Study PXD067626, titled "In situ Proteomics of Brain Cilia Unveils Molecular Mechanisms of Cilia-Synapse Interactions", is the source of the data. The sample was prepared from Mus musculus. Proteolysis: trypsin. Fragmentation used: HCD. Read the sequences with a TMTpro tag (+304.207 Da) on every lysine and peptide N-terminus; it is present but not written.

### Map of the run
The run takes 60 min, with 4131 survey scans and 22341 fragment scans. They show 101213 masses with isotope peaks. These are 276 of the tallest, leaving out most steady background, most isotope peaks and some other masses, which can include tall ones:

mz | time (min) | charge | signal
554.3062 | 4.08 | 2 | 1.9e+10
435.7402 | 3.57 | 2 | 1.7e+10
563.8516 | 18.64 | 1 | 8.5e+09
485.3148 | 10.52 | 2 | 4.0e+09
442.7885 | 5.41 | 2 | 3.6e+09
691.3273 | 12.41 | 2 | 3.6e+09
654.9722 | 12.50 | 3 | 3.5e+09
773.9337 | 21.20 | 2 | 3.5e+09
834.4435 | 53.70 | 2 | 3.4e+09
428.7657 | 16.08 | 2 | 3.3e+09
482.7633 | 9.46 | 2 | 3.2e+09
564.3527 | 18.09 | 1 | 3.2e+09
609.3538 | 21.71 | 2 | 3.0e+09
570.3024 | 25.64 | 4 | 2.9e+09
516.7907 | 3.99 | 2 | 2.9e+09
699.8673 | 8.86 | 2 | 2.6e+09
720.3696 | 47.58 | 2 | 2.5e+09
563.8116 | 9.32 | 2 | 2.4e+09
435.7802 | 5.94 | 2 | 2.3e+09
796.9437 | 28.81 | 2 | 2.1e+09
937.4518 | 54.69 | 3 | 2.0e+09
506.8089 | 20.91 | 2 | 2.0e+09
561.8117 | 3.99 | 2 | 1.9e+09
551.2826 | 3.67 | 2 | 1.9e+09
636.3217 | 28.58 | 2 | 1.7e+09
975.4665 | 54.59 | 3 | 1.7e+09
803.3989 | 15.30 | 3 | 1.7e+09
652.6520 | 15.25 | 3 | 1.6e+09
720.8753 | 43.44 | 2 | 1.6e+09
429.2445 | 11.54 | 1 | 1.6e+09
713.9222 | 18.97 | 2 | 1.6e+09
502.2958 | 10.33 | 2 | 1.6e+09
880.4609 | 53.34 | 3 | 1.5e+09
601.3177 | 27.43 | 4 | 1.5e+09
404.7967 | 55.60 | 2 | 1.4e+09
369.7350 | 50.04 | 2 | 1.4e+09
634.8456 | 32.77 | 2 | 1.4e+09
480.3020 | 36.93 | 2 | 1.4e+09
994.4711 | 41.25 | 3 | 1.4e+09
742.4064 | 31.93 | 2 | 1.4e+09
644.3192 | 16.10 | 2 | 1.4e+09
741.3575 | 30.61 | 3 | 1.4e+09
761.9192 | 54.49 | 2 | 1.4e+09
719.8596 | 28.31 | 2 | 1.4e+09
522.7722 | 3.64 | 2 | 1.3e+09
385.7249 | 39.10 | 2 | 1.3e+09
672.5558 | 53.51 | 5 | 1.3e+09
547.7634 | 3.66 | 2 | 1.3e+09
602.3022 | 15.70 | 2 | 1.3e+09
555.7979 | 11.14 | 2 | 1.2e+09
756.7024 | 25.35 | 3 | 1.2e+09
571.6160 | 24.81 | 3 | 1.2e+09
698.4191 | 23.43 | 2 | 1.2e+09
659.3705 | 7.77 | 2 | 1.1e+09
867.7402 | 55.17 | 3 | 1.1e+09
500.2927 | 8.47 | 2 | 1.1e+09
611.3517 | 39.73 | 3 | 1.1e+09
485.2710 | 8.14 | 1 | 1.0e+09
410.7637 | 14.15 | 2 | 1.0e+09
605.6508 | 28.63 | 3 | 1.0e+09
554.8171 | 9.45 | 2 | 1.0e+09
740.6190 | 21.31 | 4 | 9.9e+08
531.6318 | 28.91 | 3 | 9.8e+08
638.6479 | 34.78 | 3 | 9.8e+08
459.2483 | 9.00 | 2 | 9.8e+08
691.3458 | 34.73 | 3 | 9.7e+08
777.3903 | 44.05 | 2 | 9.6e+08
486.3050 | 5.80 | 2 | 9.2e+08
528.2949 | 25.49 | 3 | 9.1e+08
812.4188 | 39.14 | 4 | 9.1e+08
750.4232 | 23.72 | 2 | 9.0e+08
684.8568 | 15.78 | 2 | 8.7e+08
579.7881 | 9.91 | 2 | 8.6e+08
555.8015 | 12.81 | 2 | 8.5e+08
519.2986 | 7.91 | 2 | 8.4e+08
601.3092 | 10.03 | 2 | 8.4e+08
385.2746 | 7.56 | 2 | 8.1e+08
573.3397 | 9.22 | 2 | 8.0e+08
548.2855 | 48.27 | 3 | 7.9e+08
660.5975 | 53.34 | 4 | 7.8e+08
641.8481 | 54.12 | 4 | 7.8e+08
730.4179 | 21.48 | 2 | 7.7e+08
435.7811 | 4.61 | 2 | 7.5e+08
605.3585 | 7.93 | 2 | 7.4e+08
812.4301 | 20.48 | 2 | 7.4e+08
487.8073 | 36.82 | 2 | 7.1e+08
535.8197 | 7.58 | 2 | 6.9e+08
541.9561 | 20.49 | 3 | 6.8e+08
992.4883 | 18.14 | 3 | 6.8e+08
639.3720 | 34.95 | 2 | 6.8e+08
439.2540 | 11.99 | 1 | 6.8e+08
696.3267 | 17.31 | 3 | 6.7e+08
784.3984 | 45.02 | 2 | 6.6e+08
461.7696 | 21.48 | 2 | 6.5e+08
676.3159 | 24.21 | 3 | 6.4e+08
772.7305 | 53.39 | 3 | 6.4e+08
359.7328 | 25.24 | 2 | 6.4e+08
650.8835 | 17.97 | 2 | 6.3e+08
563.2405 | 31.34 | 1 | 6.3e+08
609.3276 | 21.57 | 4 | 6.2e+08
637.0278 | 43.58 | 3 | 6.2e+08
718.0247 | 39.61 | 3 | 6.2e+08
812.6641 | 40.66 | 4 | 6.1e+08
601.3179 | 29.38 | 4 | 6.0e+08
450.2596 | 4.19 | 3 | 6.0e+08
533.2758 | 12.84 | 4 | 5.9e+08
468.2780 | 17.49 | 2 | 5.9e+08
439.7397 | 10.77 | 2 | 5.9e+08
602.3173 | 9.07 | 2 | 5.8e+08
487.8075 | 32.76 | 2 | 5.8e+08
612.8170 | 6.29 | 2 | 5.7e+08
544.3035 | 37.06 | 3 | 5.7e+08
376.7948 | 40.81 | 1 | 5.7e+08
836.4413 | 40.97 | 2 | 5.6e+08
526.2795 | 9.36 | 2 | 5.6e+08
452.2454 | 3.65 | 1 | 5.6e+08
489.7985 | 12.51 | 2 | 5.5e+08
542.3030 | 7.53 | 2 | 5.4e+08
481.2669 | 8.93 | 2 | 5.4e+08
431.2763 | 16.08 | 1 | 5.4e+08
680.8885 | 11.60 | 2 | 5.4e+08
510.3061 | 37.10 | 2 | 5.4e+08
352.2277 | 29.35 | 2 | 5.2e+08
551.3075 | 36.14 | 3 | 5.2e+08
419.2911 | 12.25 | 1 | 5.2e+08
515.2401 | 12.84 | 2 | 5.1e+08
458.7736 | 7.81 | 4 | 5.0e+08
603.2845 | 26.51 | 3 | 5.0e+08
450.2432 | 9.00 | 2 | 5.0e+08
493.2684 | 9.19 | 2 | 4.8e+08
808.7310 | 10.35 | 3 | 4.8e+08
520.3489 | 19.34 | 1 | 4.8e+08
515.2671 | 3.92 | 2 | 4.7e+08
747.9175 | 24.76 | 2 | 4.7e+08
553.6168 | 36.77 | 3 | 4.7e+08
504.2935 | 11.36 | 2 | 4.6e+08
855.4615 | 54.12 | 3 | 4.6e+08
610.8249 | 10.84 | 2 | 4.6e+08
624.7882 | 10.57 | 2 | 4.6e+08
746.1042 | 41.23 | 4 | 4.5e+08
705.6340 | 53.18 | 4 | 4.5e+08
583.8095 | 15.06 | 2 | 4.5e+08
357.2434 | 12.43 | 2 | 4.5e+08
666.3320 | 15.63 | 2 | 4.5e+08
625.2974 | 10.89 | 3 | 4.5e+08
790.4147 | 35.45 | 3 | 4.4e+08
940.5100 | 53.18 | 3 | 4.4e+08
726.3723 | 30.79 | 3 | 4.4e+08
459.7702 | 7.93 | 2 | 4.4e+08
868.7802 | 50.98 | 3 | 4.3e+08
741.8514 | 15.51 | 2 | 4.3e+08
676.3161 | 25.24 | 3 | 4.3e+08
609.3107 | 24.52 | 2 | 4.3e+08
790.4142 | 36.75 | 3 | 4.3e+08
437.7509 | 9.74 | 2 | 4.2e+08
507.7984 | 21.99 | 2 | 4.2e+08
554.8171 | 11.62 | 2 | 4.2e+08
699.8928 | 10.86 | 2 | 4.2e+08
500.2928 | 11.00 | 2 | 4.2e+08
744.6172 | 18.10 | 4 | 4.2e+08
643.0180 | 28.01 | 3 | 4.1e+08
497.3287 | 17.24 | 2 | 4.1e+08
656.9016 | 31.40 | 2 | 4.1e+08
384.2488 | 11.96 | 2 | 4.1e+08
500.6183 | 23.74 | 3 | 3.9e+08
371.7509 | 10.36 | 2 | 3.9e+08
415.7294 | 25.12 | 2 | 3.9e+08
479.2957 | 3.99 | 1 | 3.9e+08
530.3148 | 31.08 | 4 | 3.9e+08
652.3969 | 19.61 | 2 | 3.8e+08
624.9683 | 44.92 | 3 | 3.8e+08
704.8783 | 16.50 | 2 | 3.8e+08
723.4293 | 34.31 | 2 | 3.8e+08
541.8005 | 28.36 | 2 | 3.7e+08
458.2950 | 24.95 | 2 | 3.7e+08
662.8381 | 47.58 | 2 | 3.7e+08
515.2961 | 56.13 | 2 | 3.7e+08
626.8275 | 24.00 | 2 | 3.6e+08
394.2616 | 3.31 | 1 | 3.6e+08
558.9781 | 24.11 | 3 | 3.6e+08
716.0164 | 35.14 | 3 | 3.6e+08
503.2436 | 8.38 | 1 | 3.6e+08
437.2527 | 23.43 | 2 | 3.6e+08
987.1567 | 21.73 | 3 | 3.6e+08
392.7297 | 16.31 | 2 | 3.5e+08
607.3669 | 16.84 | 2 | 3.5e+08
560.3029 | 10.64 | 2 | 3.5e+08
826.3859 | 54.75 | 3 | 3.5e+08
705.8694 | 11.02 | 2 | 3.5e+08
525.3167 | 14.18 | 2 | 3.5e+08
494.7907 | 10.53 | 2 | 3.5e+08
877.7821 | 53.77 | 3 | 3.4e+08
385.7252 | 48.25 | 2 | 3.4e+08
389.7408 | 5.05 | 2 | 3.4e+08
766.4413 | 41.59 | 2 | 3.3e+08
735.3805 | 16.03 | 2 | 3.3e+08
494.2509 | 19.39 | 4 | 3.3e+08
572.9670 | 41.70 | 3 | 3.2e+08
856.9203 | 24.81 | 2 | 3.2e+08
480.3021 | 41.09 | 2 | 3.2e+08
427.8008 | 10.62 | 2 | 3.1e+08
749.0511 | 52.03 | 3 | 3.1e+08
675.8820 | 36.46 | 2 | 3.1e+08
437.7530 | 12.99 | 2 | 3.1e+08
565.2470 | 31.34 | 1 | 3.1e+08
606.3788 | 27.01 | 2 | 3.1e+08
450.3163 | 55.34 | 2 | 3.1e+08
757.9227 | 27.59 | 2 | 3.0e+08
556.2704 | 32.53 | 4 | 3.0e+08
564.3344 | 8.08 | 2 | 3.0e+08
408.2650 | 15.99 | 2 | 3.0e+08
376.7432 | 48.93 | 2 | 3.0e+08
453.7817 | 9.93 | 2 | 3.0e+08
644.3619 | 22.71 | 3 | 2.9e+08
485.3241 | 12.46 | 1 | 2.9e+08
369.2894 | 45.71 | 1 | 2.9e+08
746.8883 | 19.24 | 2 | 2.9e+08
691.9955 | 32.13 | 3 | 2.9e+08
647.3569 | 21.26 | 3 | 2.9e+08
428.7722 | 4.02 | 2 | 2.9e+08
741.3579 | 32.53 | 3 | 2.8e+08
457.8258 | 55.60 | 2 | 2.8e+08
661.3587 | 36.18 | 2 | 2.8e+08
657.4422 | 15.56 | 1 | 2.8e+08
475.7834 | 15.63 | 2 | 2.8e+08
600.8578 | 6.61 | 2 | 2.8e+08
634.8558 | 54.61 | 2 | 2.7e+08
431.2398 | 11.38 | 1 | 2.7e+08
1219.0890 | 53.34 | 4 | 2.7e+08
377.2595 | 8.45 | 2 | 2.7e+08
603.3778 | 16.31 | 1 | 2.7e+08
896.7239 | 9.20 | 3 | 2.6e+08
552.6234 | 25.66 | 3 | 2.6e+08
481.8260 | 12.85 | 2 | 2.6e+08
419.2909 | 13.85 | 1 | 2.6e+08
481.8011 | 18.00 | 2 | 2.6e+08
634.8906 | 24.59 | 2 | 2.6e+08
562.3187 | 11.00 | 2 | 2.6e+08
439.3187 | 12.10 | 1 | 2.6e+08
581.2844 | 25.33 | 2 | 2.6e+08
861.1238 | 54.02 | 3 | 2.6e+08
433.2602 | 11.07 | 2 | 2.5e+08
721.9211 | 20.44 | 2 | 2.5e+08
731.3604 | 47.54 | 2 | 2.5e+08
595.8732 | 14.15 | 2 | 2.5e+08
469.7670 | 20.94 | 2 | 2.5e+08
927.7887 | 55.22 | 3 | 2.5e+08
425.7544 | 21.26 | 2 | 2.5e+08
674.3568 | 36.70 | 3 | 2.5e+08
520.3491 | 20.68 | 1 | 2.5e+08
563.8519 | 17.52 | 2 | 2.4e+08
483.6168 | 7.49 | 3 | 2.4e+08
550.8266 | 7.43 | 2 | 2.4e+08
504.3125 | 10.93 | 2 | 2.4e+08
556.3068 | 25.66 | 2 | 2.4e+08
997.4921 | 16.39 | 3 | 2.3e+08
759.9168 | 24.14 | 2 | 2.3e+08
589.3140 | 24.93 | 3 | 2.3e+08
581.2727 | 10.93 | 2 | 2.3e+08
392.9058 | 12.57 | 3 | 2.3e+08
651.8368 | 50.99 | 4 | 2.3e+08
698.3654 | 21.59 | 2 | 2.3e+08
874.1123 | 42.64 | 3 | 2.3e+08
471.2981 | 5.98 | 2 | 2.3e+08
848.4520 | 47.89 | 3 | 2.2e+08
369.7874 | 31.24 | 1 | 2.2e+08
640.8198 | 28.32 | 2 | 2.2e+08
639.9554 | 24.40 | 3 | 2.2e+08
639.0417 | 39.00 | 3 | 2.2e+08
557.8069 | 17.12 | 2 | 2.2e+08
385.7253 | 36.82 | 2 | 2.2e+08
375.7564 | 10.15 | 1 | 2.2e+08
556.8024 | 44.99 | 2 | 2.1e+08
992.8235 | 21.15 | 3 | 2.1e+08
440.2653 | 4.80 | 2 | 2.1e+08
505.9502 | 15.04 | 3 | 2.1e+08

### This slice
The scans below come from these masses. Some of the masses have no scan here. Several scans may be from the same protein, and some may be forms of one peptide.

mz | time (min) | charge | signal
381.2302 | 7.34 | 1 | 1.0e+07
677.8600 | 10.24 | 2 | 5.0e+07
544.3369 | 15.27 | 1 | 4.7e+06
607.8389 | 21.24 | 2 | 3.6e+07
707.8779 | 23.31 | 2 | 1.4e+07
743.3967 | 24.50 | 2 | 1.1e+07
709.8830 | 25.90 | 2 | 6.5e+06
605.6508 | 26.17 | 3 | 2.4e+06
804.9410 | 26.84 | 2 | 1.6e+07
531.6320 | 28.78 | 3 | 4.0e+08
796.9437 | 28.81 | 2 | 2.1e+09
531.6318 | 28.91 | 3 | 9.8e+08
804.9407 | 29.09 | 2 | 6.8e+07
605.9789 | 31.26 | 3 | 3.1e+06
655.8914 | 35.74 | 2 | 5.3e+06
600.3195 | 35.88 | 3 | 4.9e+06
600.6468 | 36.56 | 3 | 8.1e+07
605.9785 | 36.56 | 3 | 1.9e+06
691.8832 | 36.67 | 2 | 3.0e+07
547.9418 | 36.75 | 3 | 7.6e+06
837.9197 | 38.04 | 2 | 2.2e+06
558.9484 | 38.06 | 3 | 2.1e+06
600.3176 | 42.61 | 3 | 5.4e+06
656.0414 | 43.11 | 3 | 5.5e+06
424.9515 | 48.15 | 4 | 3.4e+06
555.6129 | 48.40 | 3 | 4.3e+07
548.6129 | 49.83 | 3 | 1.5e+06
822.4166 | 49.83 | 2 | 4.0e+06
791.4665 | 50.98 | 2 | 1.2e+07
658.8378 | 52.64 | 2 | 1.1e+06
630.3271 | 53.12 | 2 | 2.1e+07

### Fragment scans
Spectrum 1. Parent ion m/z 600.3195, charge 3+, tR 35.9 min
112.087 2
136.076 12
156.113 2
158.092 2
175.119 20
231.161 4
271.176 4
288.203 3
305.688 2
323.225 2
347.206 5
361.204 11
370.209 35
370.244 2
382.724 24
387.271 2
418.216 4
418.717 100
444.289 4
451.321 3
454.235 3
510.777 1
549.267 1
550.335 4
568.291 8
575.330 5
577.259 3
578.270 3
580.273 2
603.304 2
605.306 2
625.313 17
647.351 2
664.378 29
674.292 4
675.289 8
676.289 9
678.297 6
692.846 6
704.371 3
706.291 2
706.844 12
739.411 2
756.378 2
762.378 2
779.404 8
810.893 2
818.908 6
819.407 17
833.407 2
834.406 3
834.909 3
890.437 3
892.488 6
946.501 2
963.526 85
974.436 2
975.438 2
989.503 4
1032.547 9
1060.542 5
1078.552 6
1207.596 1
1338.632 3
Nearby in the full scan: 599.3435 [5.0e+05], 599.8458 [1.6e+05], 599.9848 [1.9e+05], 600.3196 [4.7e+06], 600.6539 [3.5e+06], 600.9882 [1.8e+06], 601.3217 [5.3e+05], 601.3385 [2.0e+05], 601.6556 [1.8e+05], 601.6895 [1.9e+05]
Peak annotations: 175.119 (y1 +R); 288.203 (y2 +I); 387.271 (y3 +V); 550.335 (y4 +Y); 664.378 (y5 +N); 779.404 (y6 +D); 892.488 (y7 +L); 963.526 (y8 +A); 1078.552 (y9 +D); 1207.596 (y10 +E); 1338.632 (y11 +M); 231.161 (b1^2+ +R); 361.204 (b3^2+ +ME); 418.717 (b4^2+ +D); 454.235 (b5^2+ +A); 510.777 (b6^2+ +L); 568.291 (b7^2+ +D); 625.313 (b8^2+ +N); 706.844 (b9^2+ +Y); 756.378 (b10^2+ +V); 158.092 (y1-NH3); 271.176 (y2-NH3); 370.244 (y3-NH3); 647.351 (y5-NH3); 762.378 (y6-NH3); 946.501 (y8-NH3); 1060.542 (y9-H2O); 575.330 (b2-NH3); 704.371 (b3-NH3); 819.407 (b4-NH3); 890.437 (b5-NH3); 112.087 (Imm-R-NH3); 136.076 (Imm-Y)
Best match: RMEDALDNYVIR (99%)
Source protein: Propionyl-CoA carboxylase alpha chain, mitochondrial (Pcca, Q91ZA3)

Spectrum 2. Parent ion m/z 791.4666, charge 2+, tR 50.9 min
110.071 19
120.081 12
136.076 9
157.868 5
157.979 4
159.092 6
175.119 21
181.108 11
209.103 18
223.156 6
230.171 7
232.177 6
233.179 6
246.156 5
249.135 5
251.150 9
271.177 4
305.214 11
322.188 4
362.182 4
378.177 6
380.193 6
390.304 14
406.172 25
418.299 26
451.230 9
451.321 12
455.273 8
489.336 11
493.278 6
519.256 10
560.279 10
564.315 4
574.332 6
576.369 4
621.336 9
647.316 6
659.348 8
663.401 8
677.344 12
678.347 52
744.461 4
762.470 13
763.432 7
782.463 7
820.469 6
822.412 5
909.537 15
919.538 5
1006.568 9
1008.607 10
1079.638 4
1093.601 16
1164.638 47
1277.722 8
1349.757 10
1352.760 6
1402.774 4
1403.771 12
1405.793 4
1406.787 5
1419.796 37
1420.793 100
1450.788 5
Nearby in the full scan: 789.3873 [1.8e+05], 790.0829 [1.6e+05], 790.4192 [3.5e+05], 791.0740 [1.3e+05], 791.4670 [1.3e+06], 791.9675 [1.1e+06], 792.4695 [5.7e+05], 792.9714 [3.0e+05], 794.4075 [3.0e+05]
Peak annotations: 175.119 (y1 +R); 574.332 (y5); 820.469 (y7 +FV); 919.538 (y8 +V); 1006.568 (y9 +S); 1093.601 (y10 +S); 1164.638 (y11 +A); 418.299 (b1 +I); 489.336 (b2 +A); 576.369 (b3 +S); 663.401 (b4 +S); 762.470 (b5 +V); 909.537 (b6 +F); 1008.607 (b7 +V); 1079.638 (b8 +A); 271.177 (y2-NH3); 744.461 (b5-H2O); 390.304 (a1); 782.463 (precursor-H2O^2+); 120.081 (Imm-F); 305.214 (cleaved tag)
Best match: IASSVFVASQLR (99%)
Source protein: Propionyl-CoA carboxylase alpha chain, mitochondrial (Pcca, Q91ZA3)

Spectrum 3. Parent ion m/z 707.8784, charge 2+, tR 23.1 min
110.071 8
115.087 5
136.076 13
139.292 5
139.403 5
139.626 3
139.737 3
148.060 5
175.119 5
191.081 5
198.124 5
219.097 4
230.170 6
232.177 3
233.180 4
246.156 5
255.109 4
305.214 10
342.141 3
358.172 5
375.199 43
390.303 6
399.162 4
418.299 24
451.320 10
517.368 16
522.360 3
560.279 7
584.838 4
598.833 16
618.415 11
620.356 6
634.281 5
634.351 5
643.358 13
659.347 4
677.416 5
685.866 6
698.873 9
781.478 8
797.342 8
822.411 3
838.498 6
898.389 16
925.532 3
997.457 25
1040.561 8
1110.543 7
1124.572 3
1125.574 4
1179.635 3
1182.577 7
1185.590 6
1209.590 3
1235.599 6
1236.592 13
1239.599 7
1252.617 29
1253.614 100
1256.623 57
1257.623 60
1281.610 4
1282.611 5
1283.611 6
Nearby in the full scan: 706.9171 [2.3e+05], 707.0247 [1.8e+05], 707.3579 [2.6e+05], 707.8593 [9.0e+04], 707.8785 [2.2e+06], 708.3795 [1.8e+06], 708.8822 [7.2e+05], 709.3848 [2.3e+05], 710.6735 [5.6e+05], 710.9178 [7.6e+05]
Peak annotations: 148.060 (y1 +E); 219.097 (y2 +A); 375.199 (y3 +R); 634.281 (y6 +GSD); 797.342 (y7 +Y); 898.389 (y8 +T); 997.457 (y9 +V); 418.299 (b1 +L); 517.368 (b2 +V); 618.415 (b3 +T); 781.478 (b4 +Y); 838.498 (b5 +G); 925.532 (b6 +S); 1040.561 (b7 +D); 598.833 (b8^2+ +R); 634.351 (b9^2+ +A); 358.172 (y3-NH3); 1179.635 (b8-NH3); 390.303 (a1); 698.873 (precursor-H2O^2+); 136.076 (Imm-Y); 305.214 (cleaved tag)
Best match: LVTYGSDRAE (99%)
Source protein: Propionyl-CoA carboxylase alpha chain, mitochondrial (Pcca, Q91ZA3)

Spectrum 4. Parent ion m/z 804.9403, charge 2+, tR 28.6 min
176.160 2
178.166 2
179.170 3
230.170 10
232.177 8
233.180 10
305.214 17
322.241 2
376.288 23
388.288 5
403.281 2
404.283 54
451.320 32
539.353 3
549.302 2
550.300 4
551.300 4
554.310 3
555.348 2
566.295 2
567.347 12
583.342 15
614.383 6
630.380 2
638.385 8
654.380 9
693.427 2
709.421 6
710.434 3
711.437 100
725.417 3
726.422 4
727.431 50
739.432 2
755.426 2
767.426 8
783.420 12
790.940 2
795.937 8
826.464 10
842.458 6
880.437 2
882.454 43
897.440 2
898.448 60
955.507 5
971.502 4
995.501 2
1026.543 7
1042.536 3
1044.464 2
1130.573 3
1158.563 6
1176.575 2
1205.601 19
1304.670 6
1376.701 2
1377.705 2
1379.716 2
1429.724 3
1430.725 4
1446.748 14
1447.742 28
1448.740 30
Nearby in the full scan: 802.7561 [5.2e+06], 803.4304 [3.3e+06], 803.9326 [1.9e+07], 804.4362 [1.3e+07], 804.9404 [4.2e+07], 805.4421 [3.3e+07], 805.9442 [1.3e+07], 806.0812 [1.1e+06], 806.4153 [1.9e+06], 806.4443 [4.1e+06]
Peak annotations: -
Best match: unknown

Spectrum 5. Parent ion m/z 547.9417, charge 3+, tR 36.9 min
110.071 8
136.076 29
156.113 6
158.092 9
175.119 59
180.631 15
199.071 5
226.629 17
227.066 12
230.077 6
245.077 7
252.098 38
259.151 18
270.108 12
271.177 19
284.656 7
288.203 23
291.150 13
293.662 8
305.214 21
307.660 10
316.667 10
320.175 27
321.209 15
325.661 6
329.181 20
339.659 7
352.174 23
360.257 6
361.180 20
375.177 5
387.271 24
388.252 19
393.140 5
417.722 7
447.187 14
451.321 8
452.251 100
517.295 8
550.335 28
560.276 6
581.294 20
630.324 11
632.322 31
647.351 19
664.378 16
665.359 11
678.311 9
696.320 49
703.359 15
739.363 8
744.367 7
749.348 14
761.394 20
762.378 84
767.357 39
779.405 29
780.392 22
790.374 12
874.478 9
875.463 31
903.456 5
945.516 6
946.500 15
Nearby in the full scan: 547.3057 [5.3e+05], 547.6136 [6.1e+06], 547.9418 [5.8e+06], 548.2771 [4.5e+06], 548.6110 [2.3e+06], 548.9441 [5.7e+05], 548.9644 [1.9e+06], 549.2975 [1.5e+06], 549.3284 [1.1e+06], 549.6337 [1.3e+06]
Peak annotations: -
Best match: unidentified

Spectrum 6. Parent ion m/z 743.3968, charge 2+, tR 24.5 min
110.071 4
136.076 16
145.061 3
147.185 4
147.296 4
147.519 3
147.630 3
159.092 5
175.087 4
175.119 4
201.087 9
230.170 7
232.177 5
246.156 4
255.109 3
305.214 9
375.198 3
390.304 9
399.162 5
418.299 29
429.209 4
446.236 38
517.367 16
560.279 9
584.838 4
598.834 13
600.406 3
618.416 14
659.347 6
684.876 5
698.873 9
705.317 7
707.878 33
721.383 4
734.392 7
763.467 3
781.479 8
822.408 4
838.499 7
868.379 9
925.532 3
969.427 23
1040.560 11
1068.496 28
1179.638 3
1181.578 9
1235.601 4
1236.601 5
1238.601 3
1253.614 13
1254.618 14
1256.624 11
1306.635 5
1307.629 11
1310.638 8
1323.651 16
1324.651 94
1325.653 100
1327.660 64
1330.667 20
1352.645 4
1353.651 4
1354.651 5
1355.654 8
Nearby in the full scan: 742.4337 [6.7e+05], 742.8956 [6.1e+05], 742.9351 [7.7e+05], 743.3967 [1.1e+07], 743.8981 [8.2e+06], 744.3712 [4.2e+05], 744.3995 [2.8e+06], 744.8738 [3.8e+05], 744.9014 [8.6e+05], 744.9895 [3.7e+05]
Relative to scan 3, this peptide measures about 71.04 Da heavier. Recurring here: that scan's b1, b2, b3, b4, b5, b6, b7 and b8^2+. Moved by the same mass: that scan's y3 to 446.236 (y4 here), y6 to 705.317 (y7 here), y7 to 868.379 (y8 here), y8 to 969.427 (y9 here), y9 to 1068.496 (y10 here).
Peak annotations: 446.236 (y4); 705.317 (y7 +GSD); 868.379 (y8 +Y); 969.427 (y9 +T); 1068.496 (y10 +V); 418.299 (b1 +L); 517.367 (b2 +V); 618.416 (b3 +T); 781.479 (b4 +Y); 838.499 (b5 +G); 925.532 (b6 +S); 1040.560 (b7 +D); 598.834 (b8^2+ +R); 698.873 (b10^2+ +AE); 201.087 (y2-H2O); 429.209 (y4-NH3); 600.406 (b3-H2O); 763.467 (b4-H2O); 1179.638 (b8-NH3); 390.304 (a1); 734.392 (precursor-H2O^2+); 136.076 (Imm-Y); 305.214 (cleaved tag)
Best match: LVTYGSDRAEA (99%)
Source protein: Propionyl-CoA carboxylase alpha chain, mitochondrial (Pcca, Q91ZA3)

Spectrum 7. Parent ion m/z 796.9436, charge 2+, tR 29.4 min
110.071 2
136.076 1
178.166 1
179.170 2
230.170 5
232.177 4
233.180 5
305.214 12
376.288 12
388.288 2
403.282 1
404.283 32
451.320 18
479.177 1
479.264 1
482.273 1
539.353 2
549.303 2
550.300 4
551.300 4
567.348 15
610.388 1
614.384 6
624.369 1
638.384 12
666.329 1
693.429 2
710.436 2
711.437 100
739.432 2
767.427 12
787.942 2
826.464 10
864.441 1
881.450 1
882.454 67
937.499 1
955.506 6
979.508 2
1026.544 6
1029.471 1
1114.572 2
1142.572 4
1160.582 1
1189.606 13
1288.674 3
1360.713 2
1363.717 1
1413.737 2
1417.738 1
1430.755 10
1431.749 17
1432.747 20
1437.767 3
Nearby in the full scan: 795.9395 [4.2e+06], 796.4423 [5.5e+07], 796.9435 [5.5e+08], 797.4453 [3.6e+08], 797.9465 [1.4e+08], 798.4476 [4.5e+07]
Peak annotations: 451.320 (y1 +K); 614.384 (y2 +Y); 711.437 (y3 +P); 826.464 (y4 +D); 955.506 (y5 +E); 1026.544 (y6 +A); 1189.606 (y7 +Y); 404.283 (b1 +V); 567.348 (b2 +Y); 638.384 (b3 +A); 767.427 (b4 +E); 882.454 (b5 +D); 979.508 (b6 +P); 1142.572 (b7 +Y); 693.429 (y3-H2O); 937.499 (y5-H2O); 864.441 (b5-H2O); 376.288 (a1); 539.353 (a2); 610.388 (a3); 739.432 (a4); 1114.572 (a7); 787.942 (precursor-H2O^2+); 479.177 (internal YAED); 136.076 (Imm-Y); 305.214 (cleaved tag)
Best match: VYAEDPYK (99%)
Source protein: Propionyl-CoA carboxylase alpha chain, mitochondrial (Pcca, Q91ZA3)

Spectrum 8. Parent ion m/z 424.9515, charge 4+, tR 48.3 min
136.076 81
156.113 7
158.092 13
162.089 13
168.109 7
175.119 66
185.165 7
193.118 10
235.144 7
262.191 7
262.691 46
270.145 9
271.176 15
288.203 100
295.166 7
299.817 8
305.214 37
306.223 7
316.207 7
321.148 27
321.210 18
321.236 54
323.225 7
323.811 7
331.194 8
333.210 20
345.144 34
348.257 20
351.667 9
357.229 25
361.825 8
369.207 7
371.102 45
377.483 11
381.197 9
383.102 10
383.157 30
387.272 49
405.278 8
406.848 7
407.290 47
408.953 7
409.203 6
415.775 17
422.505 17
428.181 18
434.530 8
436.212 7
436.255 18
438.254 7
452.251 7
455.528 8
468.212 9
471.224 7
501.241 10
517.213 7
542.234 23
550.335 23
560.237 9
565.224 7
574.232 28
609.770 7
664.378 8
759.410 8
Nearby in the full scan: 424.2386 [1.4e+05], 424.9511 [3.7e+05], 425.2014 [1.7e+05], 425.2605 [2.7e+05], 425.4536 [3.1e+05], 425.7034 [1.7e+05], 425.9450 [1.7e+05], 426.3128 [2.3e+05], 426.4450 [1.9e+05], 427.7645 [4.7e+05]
Compared with scan 1, this peptide measures about 102.16 Da lighter. Shared peaks include that scan's y1, y2, y3, y4 and y5.
Peak annotations: 175.119 (y1 +R); 288.203 (y2 +I); 387.272 (y3 +V); 550.335 (y4 +Y); 664.378 (y5 +N); 501.241 (y8^2+ +ALD(ca)); 452.251 (b1 +M(ox)); 158.092 (y1-NH3); 271.176 (y2-NH3); 408.953 (precursor-CH4SO^4+); 136.076 (Imm-Y); 305.214 (cleaved tag); 409.203 (precursor-CH4SO^4+ isotope)
Best match: M(ox)EDALDNYVIR with a calcium ion in place of two protons (+37.947 Da) (unlocalised) (90%)
Source protein: Propionyl-CoA carboxylase alpha chain, mitochondrial (Pcca, Q91ZA3)

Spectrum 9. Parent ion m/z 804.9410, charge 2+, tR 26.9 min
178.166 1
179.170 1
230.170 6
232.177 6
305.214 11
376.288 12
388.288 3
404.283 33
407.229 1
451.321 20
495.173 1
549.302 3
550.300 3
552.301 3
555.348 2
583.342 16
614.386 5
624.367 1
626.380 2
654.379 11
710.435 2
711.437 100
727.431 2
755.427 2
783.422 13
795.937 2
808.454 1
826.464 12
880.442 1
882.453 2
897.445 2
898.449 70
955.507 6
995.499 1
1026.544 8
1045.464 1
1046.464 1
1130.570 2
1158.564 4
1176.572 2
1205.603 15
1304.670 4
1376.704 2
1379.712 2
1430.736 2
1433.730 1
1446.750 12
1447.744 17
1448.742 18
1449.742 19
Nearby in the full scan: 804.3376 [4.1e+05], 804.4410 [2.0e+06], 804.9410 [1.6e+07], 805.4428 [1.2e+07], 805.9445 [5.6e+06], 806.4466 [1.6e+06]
Peak annotations: -
Best match: no reliable match

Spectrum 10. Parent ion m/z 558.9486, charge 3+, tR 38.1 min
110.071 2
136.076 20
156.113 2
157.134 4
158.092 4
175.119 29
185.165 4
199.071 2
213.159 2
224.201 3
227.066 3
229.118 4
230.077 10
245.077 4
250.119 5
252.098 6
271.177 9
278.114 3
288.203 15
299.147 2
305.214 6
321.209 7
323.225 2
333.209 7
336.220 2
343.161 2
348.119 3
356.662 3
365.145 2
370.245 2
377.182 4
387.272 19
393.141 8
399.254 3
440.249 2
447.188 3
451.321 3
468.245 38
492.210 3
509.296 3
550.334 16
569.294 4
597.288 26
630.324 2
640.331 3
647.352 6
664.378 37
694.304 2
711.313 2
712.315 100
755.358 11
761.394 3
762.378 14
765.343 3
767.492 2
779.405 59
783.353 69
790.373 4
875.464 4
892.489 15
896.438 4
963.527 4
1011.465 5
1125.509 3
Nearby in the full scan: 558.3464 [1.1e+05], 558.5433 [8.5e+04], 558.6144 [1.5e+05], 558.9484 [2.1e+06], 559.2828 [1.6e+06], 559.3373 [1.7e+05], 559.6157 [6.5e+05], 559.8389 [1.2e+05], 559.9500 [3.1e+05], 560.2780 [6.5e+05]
Compared with scan 1, the neutral mass is about 124.11 Da lighter. Shared peaks include scan 1's y1, y2, y3, y4, y5, y6, y7 and y8.
Peak annotations: 175.119 (y1 +R); 288.203 (y2 +I); 387.272 (y3 +V); 550.334 (y4 +Y); 664.378 (y5 +N); 779.405 (y6 +D); 892.489 (y7 +L); 963.527 (y8 +A); 468.245 (b1 +M(diox)); 597.288 (b2 +E); 712.315 (b3 +D); 783.353 (b4 +A); 896.438 (b5 +L); 1011.465 (b6 +D); 1125.509 (b7 +N); 158.092 (y1-NH3); 271.177 (y2-NH3); 370.245 (y3-NH3); 647.352 (y5-NH3); 761.394 (y6-H2O); 762.378 (y6-NH3); 875.464 (y7-NH3); 694.304 (b3-H2O); 765.343 (b4-H2O); 440.249 (a1); 569.294 (a2); 755.358 (a4); 185.165 (internal VI-CO); 213.159 (internal VI); 227.066 (internal ED-H2O); 229.118 (internal LD); 230.077 (internal DN); 245.077 (internal ED); 250.119 (internal NY-CO); 278.114 (internal NY); 343.161 (internal LDN); 377.182 (internal NYV); 393.141 (internal DNY); 492.210 (internal DNYV); 136.076 (Imm-Y); 305.214 (cleaved tag)
Best match: M(diox)EDALDNYVIR (90%)
Source protein: Propionyl-CoA carboxylase alpha chain, mitochondrial (Pcca, Q91ZA3)

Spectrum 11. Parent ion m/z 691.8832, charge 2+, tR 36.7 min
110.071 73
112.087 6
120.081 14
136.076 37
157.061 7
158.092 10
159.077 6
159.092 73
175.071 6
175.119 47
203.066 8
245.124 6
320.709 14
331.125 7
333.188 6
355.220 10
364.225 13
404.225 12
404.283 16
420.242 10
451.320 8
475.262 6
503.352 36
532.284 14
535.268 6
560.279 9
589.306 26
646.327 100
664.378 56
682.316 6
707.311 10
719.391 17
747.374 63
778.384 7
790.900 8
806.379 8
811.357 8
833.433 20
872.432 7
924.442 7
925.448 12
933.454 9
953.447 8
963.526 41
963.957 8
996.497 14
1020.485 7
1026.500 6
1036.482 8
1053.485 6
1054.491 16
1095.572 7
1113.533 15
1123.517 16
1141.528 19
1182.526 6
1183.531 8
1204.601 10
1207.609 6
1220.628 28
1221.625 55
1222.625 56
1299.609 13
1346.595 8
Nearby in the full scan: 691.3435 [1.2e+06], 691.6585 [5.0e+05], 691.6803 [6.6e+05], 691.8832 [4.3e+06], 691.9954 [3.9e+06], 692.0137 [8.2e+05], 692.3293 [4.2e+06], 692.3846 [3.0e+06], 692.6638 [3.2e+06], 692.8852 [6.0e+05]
Relative to scan 1, the neutral mass is about 416.18 Da lighter. The peaks in common include scan 1's y1, y5 and y8.
Peak annotations: 175.119 (y1 +R); 664.378 (y5); 963.526 (y8 +ALD); 420.242 (b1 +D); 719.391 (b4 +ALD); 833.433 (b5 +N); 996.497 (b6 +Y); 1095.572 (b7 +V); 158.092 (y1-NH3); 112.087 (Imm-R-NH3); 136.076 (Imm-Y)
Best match: DALDNYVIR (99%)
Source protein: Propionyl-CoA carboxylase alpha chain, mitochondrial (Pcca, Q91ZA3)

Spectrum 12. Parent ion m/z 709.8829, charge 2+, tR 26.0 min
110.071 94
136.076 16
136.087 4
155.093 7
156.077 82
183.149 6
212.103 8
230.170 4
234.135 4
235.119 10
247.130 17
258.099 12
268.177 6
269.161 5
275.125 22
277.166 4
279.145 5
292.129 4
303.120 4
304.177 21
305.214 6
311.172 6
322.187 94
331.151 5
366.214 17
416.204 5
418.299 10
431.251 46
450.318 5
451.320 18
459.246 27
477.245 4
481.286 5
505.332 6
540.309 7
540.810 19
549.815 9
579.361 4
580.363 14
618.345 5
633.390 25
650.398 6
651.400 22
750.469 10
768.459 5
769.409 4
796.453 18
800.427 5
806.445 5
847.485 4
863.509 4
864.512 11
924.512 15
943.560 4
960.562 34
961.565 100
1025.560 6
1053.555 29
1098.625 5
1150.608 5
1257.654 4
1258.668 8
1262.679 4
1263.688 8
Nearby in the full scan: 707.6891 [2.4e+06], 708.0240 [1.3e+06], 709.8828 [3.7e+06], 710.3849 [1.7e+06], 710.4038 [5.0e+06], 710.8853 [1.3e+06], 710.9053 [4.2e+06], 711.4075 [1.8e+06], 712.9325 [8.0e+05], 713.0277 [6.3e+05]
Peak annotations: 156.077 (y1 +H); 269.161 (y2 +I); 366.214 (y3 +P); 418.299 (b1 +L); 505.332 (b2 +S); 633.390 (b3 +Q); 796.453 (b4 +Y); 924.512 (b5 +Q); 1053.555 (b6 +E); 1150.608 (b7 +P); 1263.688 (b8 +I); 477.245 (y4-H2O); 768.459 (a4); 1025.560 (a6); 110.071 (Imm-H); 136.076 (Imm-Y); 305.214 (cleaved tag)
Best match: LSQYQEPIH (99%)
Source protein: Propionyl-CoA carboxylase alpha chain, mitochondrial (Pcca, Q91ZA3)

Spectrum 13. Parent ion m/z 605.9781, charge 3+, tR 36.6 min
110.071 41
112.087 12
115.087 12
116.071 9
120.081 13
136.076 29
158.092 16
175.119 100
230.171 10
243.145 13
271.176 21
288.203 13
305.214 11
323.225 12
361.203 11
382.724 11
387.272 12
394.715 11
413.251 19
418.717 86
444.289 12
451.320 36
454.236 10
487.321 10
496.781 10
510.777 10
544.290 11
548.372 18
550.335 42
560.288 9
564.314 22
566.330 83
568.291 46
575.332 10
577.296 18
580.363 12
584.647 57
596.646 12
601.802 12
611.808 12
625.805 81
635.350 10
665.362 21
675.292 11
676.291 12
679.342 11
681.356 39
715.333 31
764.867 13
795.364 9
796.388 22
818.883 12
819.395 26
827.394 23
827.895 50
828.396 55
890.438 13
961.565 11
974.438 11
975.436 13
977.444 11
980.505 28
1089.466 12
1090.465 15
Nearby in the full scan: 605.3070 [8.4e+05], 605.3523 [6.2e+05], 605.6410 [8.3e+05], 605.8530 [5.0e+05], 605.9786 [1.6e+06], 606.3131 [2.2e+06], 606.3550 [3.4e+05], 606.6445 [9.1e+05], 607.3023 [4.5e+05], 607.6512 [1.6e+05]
Against scan 1, this peptide measures about 16.98 Da heavier. Shared peaks include that scan's y1, y2, y3 and y4. Moved by the same mass, divided by the ion's charge: scan 1's b9^2+ to 715.333, b10^2+ to 764.867.
Peak annotations: 175.119 (y1 +R); 288.203 (y2 +I); 387.272 (y3 +V); 550.335 (y4 +Y); 665.362 (y5 +N(deam)); 715.333 (b9^2+); 764.867 (b10^2+ +V); 158.092 (y1-NH3); 271.176 (y2-NH3); 584.647 (precursor-CH4SO^3+); 112.087 (Imm-R-NH3); 136.076 (Imm-Y); 305.214 (cleaved tag)
Best match: RM(ox)EDALDN(deam)YVIR (60%)
Source protein: Propionyl-CoA carboxylase alpha chain, mitochondrial (Pcca, Q91ZA3), if the peptide is right

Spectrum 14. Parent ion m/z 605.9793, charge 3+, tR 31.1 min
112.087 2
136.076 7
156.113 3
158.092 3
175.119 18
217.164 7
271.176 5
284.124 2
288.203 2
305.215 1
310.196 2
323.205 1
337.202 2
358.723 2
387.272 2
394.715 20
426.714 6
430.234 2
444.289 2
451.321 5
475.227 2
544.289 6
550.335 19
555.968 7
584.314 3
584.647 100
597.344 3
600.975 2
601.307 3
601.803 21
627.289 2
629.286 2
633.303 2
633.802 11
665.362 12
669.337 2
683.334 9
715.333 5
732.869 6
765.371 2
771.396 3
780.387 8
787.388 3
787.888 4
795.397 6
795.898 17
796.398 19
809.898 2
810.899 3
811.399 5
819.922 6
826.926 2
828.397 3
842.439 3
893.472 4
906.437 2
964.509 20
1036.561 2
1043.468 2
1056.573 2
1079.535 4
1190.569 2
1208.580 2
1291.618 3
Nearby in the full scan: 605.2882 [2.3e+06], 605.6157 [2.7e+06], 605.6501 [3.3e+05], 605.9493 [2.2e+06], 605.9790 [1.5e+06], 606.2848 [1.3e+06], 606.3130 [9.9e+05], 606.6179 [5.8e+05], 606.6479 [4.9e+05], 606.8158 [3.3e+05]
Compared with scan 1, this peptide measures about 16.98 Da heavier. Recurring here: scan 1's y1, y2, y3 and y4. Moved by the same mass, divided by the ion's charge: scan 1's b8^2+ to 633.802, b9^2+ to 715.333.
Peak annotations: 175.119 (y1 +R); 288.203 (y2 +I); 387.272 (y3 +V); 550.335 (y4 +Y); 665.362 (y5 +N(deam)); 780.387 (y6 +D); 893.472 (y7 +L); 964.509 (y8 +A); 1079.535 (y9 +D); 1208.580 (y10 +E); 426.714 (b4^2+); 633.802 (b8^2+); 715.333 (b9^2+ +Y); 158.092 (y1-NH3); 271.176 (y2-NH3); 1190.569 (y10-H2O); 1291.618 (y11-CH4SO); 906.437 (b5-NH3); 584.647 (precursor-CH4SO^3+); 112.087 (Imm-R-NH3); 136.076 (Imm-Y); 305.215 (cleaved tag)
Best match: RM(ox)EDALDN(deam)YVIR (99%)
Source protein: Propionyl-CoA carboxylase alpha chain, mitochondrial (Pcca, Q91ZA3)

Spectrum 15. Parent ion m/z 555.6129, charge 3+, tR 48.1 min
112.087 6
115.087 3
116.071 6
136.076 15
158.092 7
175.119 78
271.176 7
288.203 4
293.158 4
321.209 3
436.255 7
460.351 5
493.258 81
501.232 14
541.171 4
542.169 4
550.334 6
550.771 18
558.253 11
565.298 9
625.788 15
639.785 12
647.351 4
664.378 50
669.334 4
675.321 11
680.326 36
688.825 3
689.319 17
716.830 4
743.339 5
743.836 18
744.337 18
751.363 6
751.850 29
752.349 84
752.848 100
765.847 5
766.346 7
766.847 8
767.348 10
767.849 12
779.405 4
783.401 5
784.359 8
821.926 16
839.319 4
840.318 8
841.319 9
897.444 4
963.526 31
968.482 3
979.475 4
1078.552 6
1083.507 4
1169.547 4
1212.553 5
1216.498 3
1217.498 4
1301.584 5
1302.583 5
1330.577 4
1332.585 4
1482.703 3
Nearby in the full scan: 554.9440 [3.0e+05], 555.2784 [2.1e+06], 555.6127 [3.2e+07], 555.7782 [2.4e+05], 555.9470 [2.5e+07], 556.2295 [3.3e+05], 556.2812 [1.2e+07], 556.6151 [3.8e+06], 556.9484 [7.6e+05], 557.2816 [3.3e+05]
Against scan 10, the neutral mass is about 10.01 Da lighter. Shared peaks include that scan's y1, y2, y4 and y5.
Peak annotations: 175.119 (y1 +R); 288.203 (y2 +I); 550.334 (y4 +YV); 664.378 (y5 +N); 493.258 (y8^2+ +ALD(na)); 550.771 (y9^2+ +D); 436.255 (b1 +M); 565.298 (b2 +E); 680.326 (b3 +D); 751.363 (b4 +A); 158.092 (y1-NH3); 271.176 (y2-NH3); 647.351 (y5-NH3); 784.359 (y6-NH3); 897.444 (y7-NH3); 968.482 (y8-NH3); 1083.507 (y9-NH3); 1212.553 (y10-NH3); 112.087 (Imm-R-NH3); 136.076 (Imm-Y)
Best match: MEDALDNYVIR plus a sodium ion in place of a proton (+21.982 Da), site not determined (90%)
Source protein: Propionyl-CoA carboxylase alpha chain, mitochondrial (Pcca, Q91ZA3)

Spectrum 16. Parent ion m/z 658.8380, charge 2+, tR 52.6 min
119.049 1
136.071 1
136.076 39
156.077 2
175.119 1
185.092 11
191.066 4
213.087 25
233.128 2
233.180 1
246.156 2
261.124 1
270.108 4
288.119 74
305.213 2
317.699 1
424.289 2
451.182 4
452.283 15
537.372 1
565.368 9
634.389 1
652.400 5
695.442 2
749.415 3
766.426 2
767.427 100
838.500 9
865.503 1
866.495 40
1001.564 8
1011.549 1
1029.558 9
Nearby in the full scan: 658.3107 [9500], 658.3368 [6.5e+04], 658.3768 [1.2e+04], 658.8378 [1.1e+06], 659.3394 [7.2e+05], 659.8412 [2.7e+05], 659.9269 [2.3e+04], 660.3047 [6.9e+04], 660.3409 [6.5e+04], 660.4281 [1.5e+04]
Peak annotations: 191.066 (y2 +DG); 288.119 (y3 +P); 451.182 (y4 +Y); 452.283 (b1 +F); 565.368 (b2 +L); 652.400 (b3 +S); 767.427 (b4 +D); 866.495 (b5 +V); 1029.558 (b6 +Y); 270.108 (y3-H2O); 634.389 (b3-H2O); 749.415 (b4-H2O); 1011.549 (b6-H2O); 424.289 (a1); 537.372 (a2); 838.500 (a5); 1001.564 (a6); 185.092 (internal PD-CO); 213.087 (internal PD); 233.128 (internal YP-CO); 261.124 (internal YP); 136.076 (Imm-Y); 305.213 (cleaved tag)
Best match: FLSDVYPDG (99%)
Source protein: Propionyl-CoA carboxylase alpha chain, mitochondrial (Pcca, Q91ZA3)

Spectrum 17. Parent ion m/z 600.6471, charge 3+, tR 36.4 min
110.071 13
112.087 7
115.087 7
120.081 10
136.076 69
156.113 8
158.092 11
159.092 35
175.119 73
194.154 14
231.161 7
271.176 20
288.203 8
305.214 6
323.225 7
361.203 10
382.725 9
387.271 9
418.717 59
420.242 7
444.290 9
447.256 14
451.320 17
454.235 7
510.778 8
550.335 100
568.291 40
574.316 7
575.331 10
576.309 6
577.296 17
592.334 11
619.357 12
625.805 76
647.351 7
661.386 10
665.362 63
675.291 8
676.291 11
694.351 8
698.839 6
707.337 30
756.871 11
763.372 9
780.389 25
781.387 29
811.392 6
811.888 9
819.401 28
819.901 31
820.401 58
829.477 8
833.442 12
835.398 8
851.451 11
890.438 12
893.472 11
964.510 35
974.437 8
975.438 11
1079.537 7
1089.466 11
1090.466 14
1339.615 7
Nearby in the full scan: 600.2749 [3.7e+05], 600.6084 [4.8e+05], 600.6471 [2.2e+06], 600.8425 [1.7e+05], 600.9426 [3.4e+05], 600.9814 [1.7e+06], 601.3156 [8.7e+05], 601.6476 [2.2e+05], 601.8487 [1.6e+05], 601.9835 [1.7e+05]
Against scan 1, this peptide measures about 0.98 Da heavier. The peaks in common include scan 1's b4^2+, b5^2+, b6^2+, b7^2+, y1, y2, y3 and y4. Shifted by that mass, divided by the ion's charge: scan 1's b8^2+ to 625.805, b9^2+ to 707.337, b10^2+ to 756.871, y5 to 665.362, y6 to 780.389.
Peak annotations: 175.119 (y1 +R); 288.203 (y2 +I); 387.271 (y3 +V); 550.335 (y4 +Y); 665.362 (y5 +N(deam)); 780.389 (y6 +D); 893.472 (y7 +L); 964.510 (y8 +A); 1079.537 (y9 +D); 1339.615 (y11 +ME); 231.161 (b1^2+ +R); 361.203 (b3^2+ +ME); 418.717 (b4^2+ +D); 454.235 (b5^2+ +A); 510.778 (b6^2+ +L); 568.291 (b7^2+ +D); 625.805 (b8^2+ +N(deam)); 707.337 (b9^2+ +Y); 756.871 (b10^2+ +V); 158.092 (y1-NH3); 271.176 (y2-NH3); 575.331 (b2-NH3); 819.401 (b4-NH3); 890.438 (b5-NH3); 112.087 (Imm-R-NH3); 136.076 (Imm-Y); 305.214 (cleaved tag)
Best match: RMEDALDN(deam)YVIR (99%)
Source protein: Propionyl-CoA carboxylase alpha chain, mitochondrial (Pcca, Q91ZA3)

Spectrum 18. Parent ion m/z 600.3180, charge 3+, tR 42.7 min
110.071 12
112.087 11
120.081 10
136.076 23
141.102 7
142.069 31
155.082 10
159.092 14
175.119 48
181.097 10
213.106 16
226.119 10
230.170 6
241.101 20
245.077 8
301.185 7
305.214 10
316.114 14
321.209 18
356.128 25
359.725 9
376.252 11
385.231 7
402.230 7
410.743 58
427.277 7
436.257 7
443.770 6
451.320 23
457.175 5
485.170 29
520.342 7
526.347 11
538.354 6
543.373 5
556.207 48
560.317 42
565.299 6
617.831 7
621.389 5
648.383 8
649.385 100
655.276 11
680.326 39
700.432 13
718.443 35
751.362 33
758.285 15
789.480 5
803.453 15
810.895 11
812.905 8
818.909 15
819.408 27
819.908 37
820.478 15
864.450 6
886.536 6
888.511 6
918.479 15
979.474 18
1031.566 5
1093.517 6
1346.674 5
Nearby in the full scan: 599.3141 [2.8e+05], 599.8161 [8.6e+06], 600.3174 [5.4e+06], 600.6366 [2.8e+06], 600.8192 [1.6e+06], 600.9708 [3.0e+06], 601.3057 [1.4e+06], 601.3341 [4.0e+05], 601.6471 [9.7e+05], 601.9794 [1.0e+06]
Relative to scan 15, the neutral mass is about 134.12 Da heavier. Shared peaks include scan 15's b1, b2, b3 and b4. Shifted by that mass, divided by the ion's charge: scan 15's y8^2+ to 560.317 (y10^2+ here), y9^2+ to 617.831 (y11^2+ here).
Peak annotations: 820.478 (y7); 410.743 (y7^2+); 560.317 (y10^2+ +ALD); 617.831 (y11^2+ +D); 436.257 (b1 +M); 565.299 (b2 +E); 680.326 (b3 +D); 751.362 (b4 +A); 864.450 (b5 +L); 979.474 (b6 +D); 1093.517 (b7 +N); 803.453 (y7-NH3); 402.230 (y7-NH3^2+); 918.479 (y8-NH3); 1031.566 (y9-NH3); 1346.674 (y12-NH3); 316.114 (internal EDA); 112.087 (Imm-R-NH3); 136.076 (Imm-Y); 305.214 (cleaved tag)
Best match: MEDALDNYVIRGV (99%)
Source protein: Propionyl-CoA carboxylase alpha chain, mitochondrial (Pcca, Q91ZA3)

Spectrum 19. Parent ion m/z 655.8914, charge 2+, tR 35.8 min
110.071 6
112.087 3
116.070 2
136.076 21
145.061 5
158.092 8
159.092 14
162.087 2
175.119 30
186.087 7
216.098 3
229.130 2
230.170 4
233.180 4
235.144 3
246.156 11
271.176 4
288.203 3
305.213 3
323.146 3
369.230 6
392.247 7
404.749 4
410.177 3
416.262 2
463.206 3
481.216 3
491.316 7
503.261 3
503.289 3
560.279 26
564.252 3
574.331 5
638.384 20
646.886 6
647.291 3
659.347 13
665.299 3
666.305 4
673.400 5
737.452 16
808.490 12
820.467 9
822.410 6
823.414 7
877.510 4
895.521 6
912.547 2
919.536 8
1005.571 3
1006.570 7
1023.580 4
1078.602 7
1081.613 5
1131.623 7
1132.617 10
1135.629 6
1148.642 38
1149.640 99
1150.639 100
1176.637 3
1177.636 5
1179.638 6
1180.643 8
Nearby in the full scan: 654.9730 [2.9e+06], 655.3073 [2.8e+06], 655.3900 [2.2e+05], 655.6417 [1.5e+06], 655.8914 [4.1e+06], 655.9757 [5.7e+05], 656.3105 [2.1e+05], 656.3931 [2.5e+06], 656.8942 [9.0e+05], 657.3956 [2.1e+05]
Against scan 2, this peptide measures about 271.15 Da lighter. Recurring here: that scan's y1, y5, y7 and y8. Moved by the same mass: scan 2's b4 to 392.247 (b1 here), b5 to 491.316 (b2 here), b6 to 638.384 (b3 here), b7 to 737.452 (b4 here), b8 to 808.490 (b5 here).
Peak annotations: 175.119 (y1 +R); 288.203 (y2 +L); 416.262 (y3 +Q); 503.289 (y4 +S); 574.331 (y5 +A); 673.400 (y6 +V); 820.467 (y7 +F); 919.536 (y8 +V); 392.247 (b1 +S); 491.316 (b2 +V); 638.384 (b3 +F); 737.452 (b4 +V); 808.490 (b5 +A); 895.521 (b6 +S); 1023.580 (b7 +Q); 158.092 (y1-NH3); 271.176 (y2-NH3); 877.510 (b6-H2O); 1005.571 (b7-H2O); 646.886 (precursor-H2O^2+); 112.087 (Imm-R-NH3); 305.213 (cleaved tag)
Best match: SVFVASQLR (99%)
Source protein: Propionyl-CoA carboxylase alpha chain, mitochondrial (Pcca, Q91ZA3)

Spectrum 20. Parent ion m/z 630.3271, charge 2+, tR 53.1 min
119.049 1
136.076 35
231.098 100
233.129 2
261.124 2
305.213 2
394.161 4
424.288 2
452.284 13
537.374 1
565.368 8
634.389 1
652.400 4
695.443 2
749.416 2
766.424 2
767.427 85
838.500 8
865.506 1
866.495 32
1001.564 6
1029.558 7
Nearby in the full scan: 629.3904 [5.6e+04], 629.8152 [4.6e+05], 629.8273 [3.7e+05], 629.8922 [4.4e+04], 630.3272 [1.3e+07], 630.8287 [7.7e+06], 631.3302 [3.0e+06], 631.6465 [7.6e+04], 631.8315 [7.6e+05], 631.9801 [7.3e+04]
Against scan 16, this peptide measures about 57.02 Da lighter. Shared peaks include that scan's b1, b2, b3, b4, b5 and b6. Moved by the same mass: that scan's y3 to 231.098 (y2 here), y4 to 394.161 (y3 here).
Peak annotations: 231.098 (y2 +PD); 394.161 (y3 +Y); 452.284 (b1 +F); 565.368 (b2 +L); 652.400 (b3 +S); 767.427 (b4 +D); 866.495 (b5 +V); 1029.558 (b6 +Y); 634.389 (b3-H2O); 749.416 (b4-H2O); 424.288 (a1); 537.374 (a2); 838.500 (a5); 1001.564 (a6); 233.129 (internal YP-CO); 261.124 (internal YP); 136.076 (Imm-Y); 305.213 (cleaved tag)
Best match: FLSDVYPD (99%)
Source protein: Propionyl-CoA carboxylase alpha chain, mitochondrial (Pcca, Q91ZA3)

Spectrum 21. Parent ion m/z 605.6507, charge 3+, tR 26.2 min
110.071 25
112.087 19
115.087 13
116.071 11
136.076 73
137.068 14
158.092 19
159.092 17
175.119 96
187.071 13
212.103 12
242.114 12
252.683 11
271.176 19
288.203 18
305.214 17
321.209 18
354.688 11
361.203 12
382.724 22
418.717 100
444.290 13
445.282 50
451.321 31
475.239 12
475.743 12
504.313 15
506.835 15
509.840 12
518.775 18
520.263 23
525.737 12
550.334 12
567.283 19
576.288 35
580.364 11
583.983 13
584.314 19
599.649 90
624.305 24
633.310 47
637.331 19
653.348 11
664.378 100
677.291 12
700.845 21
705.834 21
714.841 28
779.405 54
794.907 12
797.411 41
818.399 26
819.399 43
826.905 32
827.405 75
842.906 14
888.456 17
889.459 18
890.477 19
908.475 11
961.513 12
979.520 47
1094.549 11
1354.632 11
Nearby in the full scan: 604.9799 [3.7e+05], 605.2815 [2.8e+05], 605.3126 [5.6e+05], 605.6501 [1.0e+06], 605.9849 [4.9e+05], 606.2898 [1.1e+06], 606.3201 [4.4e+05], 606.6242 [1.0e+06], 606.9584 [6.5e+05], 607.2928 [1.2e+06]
Relative to scan 14, the neutral mass is about 0.99 Da lighter. Recurring here: that scan's y1, y2 and y4. Shifted by that mass, divided by the ion's charge: scan 14's b8^2+ to 633.310, b9^2+ to 714.841, y5 to 664.378, y6 to 779.405.
Peak annotations: 175.119 (y1 +R); 288.203 (y2 +I); 550.334 (y4 +YV); 664.378 (y5 +N); 779.405 (y6 +D); 1354.632 (y11); 518.775 (b6^2+); 576.288 (b7^2+ +D); 633.310 (b8^2+ +N); 714.841 (b9^2+ +Y); 158.092 (y1-NH3); 271.176 (y2-NH3); 567.283 (b7-H2O^2+); 624.305 (b8-H2O^2+); 705.834 (b9-H2O^2+); 599.649 (precursor-H2O^3+); 187.071 (internal DA); 112.087 (Imm-R-NH3); 136.076 (Imm-Y); 305.214 (cleaved tag)
Best match: RM(ox)EDALDNYVIR (99%)
Source protein: Propionyl-CoA carboxylase alpha chain, mitochondrial (Pcca, Q91ZA3)

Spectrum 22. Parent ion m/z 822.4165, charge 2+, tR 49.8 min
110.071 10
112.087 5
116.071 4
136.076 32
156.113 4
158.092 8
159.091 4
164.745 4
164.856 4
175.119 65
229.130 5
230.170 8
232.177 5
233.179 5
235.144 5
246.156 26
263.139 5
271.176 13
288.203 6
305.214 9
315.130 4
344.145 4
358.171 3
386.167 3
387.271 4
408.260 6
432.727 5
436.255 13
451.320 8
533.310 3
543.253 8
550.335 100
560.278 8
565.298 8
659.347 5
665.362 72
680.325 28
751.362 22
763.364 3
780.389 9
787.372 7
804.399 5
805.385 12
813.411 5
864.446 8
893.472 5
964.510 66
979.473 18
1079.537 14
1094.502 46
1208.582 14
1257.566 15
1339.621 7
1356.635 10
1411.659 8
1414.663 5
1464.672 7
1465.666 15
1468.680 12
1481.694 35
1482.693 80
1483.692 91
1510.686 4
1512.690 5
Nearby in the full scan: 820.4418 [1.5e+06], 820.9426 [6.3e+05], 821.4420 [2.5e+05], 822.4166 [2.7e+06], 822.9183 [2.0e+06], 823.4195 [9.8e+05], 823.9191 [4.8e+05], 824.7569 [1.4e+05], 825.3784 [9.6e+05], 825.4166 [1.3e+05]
Compared with scan 17, this peptide measures about 156.10 Da lighter. The peaks in common include that scan's y2, y3, y4, y5, y6, y7, y8 and y9.
Peak annotations: 175.119 (y1 +R); 288.203 (y2 +I); 387.271 (y3 +V); 550.335 (y4 +Y); 665.362 (y5 +N(deam)); 780.389 (y6 +D); 893.472 (y7 +L); 964.510 (y8 +A); 1079.537 (y9 +D); 1208.582 (y10 +E); 436.255 (b1 +M); 565.298 (b2 +E); 680.325 (b3 +D); 751.362 (b4 +A); 864.446 (b5 +L); 979.473 (b6 +D); 1094.502 (b7 +N(deam)); 1257.566 (b8 +Y); 1356.635 (b9 +V); 158.092 (y1-NH3); 271.176 (y2-NH3); 533.310 (y4-NH3); 763.364 (y6-NH3); 408.260 (a1); 813.411 (precursor-H2O^2+); 235.144 (internal YV-CO); 263.139 (internal YV); 344.145 (internal LDN(deam)); 112.087 (Imm-R-NH3); 136.076 (Imm-Y); 305.214 (cleaved tag)
Best match: MEDALDN(deam)YVIR (99%)
Source protein: Propionyl-CoA carboxylase alpha chain, mitochondrial (Pcca, Q91ZA3)

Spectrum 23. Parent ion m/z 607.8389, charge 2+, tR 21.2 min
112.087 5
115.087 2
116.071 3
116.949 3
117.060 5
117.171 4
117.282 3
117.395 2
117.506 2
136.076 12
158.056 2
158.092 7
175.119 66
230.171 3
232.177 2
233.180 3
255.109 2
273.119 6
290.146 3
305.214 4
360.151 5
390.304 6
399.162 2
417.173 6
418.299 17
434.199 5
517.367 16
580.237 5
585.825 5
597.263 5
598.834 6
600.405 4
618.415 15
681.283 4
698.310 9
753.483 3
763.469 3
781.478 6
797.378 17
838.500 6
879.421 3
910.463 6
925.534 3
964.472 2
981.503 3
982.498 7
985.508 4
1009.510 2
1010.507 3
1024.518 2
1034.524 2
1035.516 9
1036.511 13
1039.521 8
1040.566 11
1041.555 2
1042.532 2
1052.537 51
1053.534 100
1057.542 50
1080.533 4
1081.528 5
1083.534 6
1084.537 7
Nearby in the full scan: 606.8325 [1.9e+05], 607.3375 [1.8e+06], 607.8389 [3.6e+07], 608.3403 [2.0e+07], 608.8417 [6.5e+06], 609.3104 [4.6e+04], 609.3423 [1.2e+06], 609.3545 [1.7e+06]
Compared with scan 3, this peptide measures about 200.08 Da lighter. Recurring here: scan 3's b1, b2, b3, b4, b5, b6 and b7. Shifted by that mass: that scan's y3 to 175.119 (y1 here), y6 to 434.199 (y4 here), y7 to 597.263 (y5 here), y8 to 698.310 (y6 here), y9 to 797.378 (y7 here).
Peak annotations: 175.119 (y1 +R); 290.146 (y2 +D); 434.199 (y4 +GS); 597.263 (y5 +Y); 698.310 (y6 +T); 797.378 (y7 +V); 418.299 (b1 +L); 517.367 (b2 +V); 618.415 (b3 +T); 781.478 (b4 +Y); 838.500 (b5 +G); 925.534 (b6 +S); 1040.566 (b7 +D); 158.092 (y1-NH3); 273.119 (y2-NH3); 360.151 (y3-NH3); 417.173 (y4-NH3); 580.237 (y5-NH3); 681.283 (y6-NH3); 600.405 (b3-H2O); 763.469 (b4-H2O); 390.304 (a1); 753.483 (a4); 598.834 (precursor-H2O^2+); 112.087 (Imm-R-NH3); 136.076 (Imm-Y); 305.214 (cleaved tag)
Best match: LVTYGSDR (99%)
Source protein: Propionyl-CoA carboxylase alpha chain, mitochondrial (Pcca, Q91ZA3)

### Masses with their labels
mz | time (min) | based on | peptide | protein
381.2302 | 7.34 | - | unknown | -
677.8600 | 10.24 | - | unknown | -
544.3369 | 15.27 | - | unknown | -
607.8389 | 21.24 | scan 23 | LVTYGSDR | Pcca
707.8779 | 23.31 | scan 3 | LVTYGSDRAE | Pcca
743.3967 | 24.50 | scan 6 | LVTYGSDRAEA | Pcca
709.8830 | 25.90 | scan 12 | LSQYQEPIH | Pcca
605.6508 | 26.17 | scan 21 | RM(ox)EDALDNYVIR | Pcca
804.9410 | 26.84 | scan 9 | unknown | -
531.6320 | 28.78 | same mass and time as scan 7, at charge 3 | VYAEDPYK | Pcca
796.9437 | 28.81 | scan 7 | VYAEDPYK | Pcca
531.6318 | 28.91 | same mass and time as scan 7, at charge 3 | VYAEDPYK | Pcca
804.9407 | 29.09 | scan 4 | unknown | -
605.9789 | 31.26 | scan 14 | RM(ox)EDALDN(deam)YVIR | Pcca
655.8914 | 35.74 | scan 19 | SVFVASQLR | Pcca
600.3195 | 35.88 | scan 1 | RMEDALDNYVIR | Pcca
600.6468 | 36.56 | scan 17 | RMEDALDN(deam)YVIR | Pcca
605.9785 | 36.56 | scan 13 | RM(ox)EDALDN(deam)YVIR (uncertain) | Pcca, if the peptide is right
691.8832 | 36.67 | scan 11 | DALDNYVIR | Pcca
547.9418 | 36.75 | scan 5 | unknown | -
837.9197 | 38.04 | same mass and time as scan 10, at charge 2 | M(diox)EDALDNYVIR | Pcca
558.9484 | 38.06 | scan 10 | M(diox)EDALDNYVIR | Pcca
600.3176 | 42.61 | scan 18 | MEDALDNYVIRGV | Pcca
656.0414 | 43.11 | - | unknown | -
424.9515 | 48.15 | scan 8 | M(ox)EDALDNYVIR with a calcium ion in place of two protons (+37.947 Da) (unlocalised) | Pcca
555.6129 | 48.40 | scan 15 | MEDALDNYVIR with a sodium ion in place of a proton (+21.982 Da) (unlocalised) | Pcca
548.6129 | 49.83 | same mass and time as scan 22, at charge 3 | MEDALDN(deam)YVIR | Pcca
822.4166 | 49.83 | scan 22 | MEDALDN(deam)YVIR | Pcca
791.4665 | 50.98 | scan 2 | IASSVFVASQLR | Pcca
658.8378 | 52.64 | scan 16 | FLSDVYPDG | Pcca
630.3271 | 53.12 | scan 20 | FLSDVYPD | Pcca

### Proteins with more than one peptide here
- Scans 1, 2, 3, 6, 7, 8, 10, 11, 12, 14, 15, 16, 17, 18, 19, 20, 21, 22 and 23: 13 peptides of Propionyl-CoA carboxylase alpha chain, mitochondrial (Pcca, Q91ZA3). These scans cover residues 396-403, 413-421, 448-458, 461-474, 499-507 and 524-535 of its 724 residues. Scan 13 may belong here too.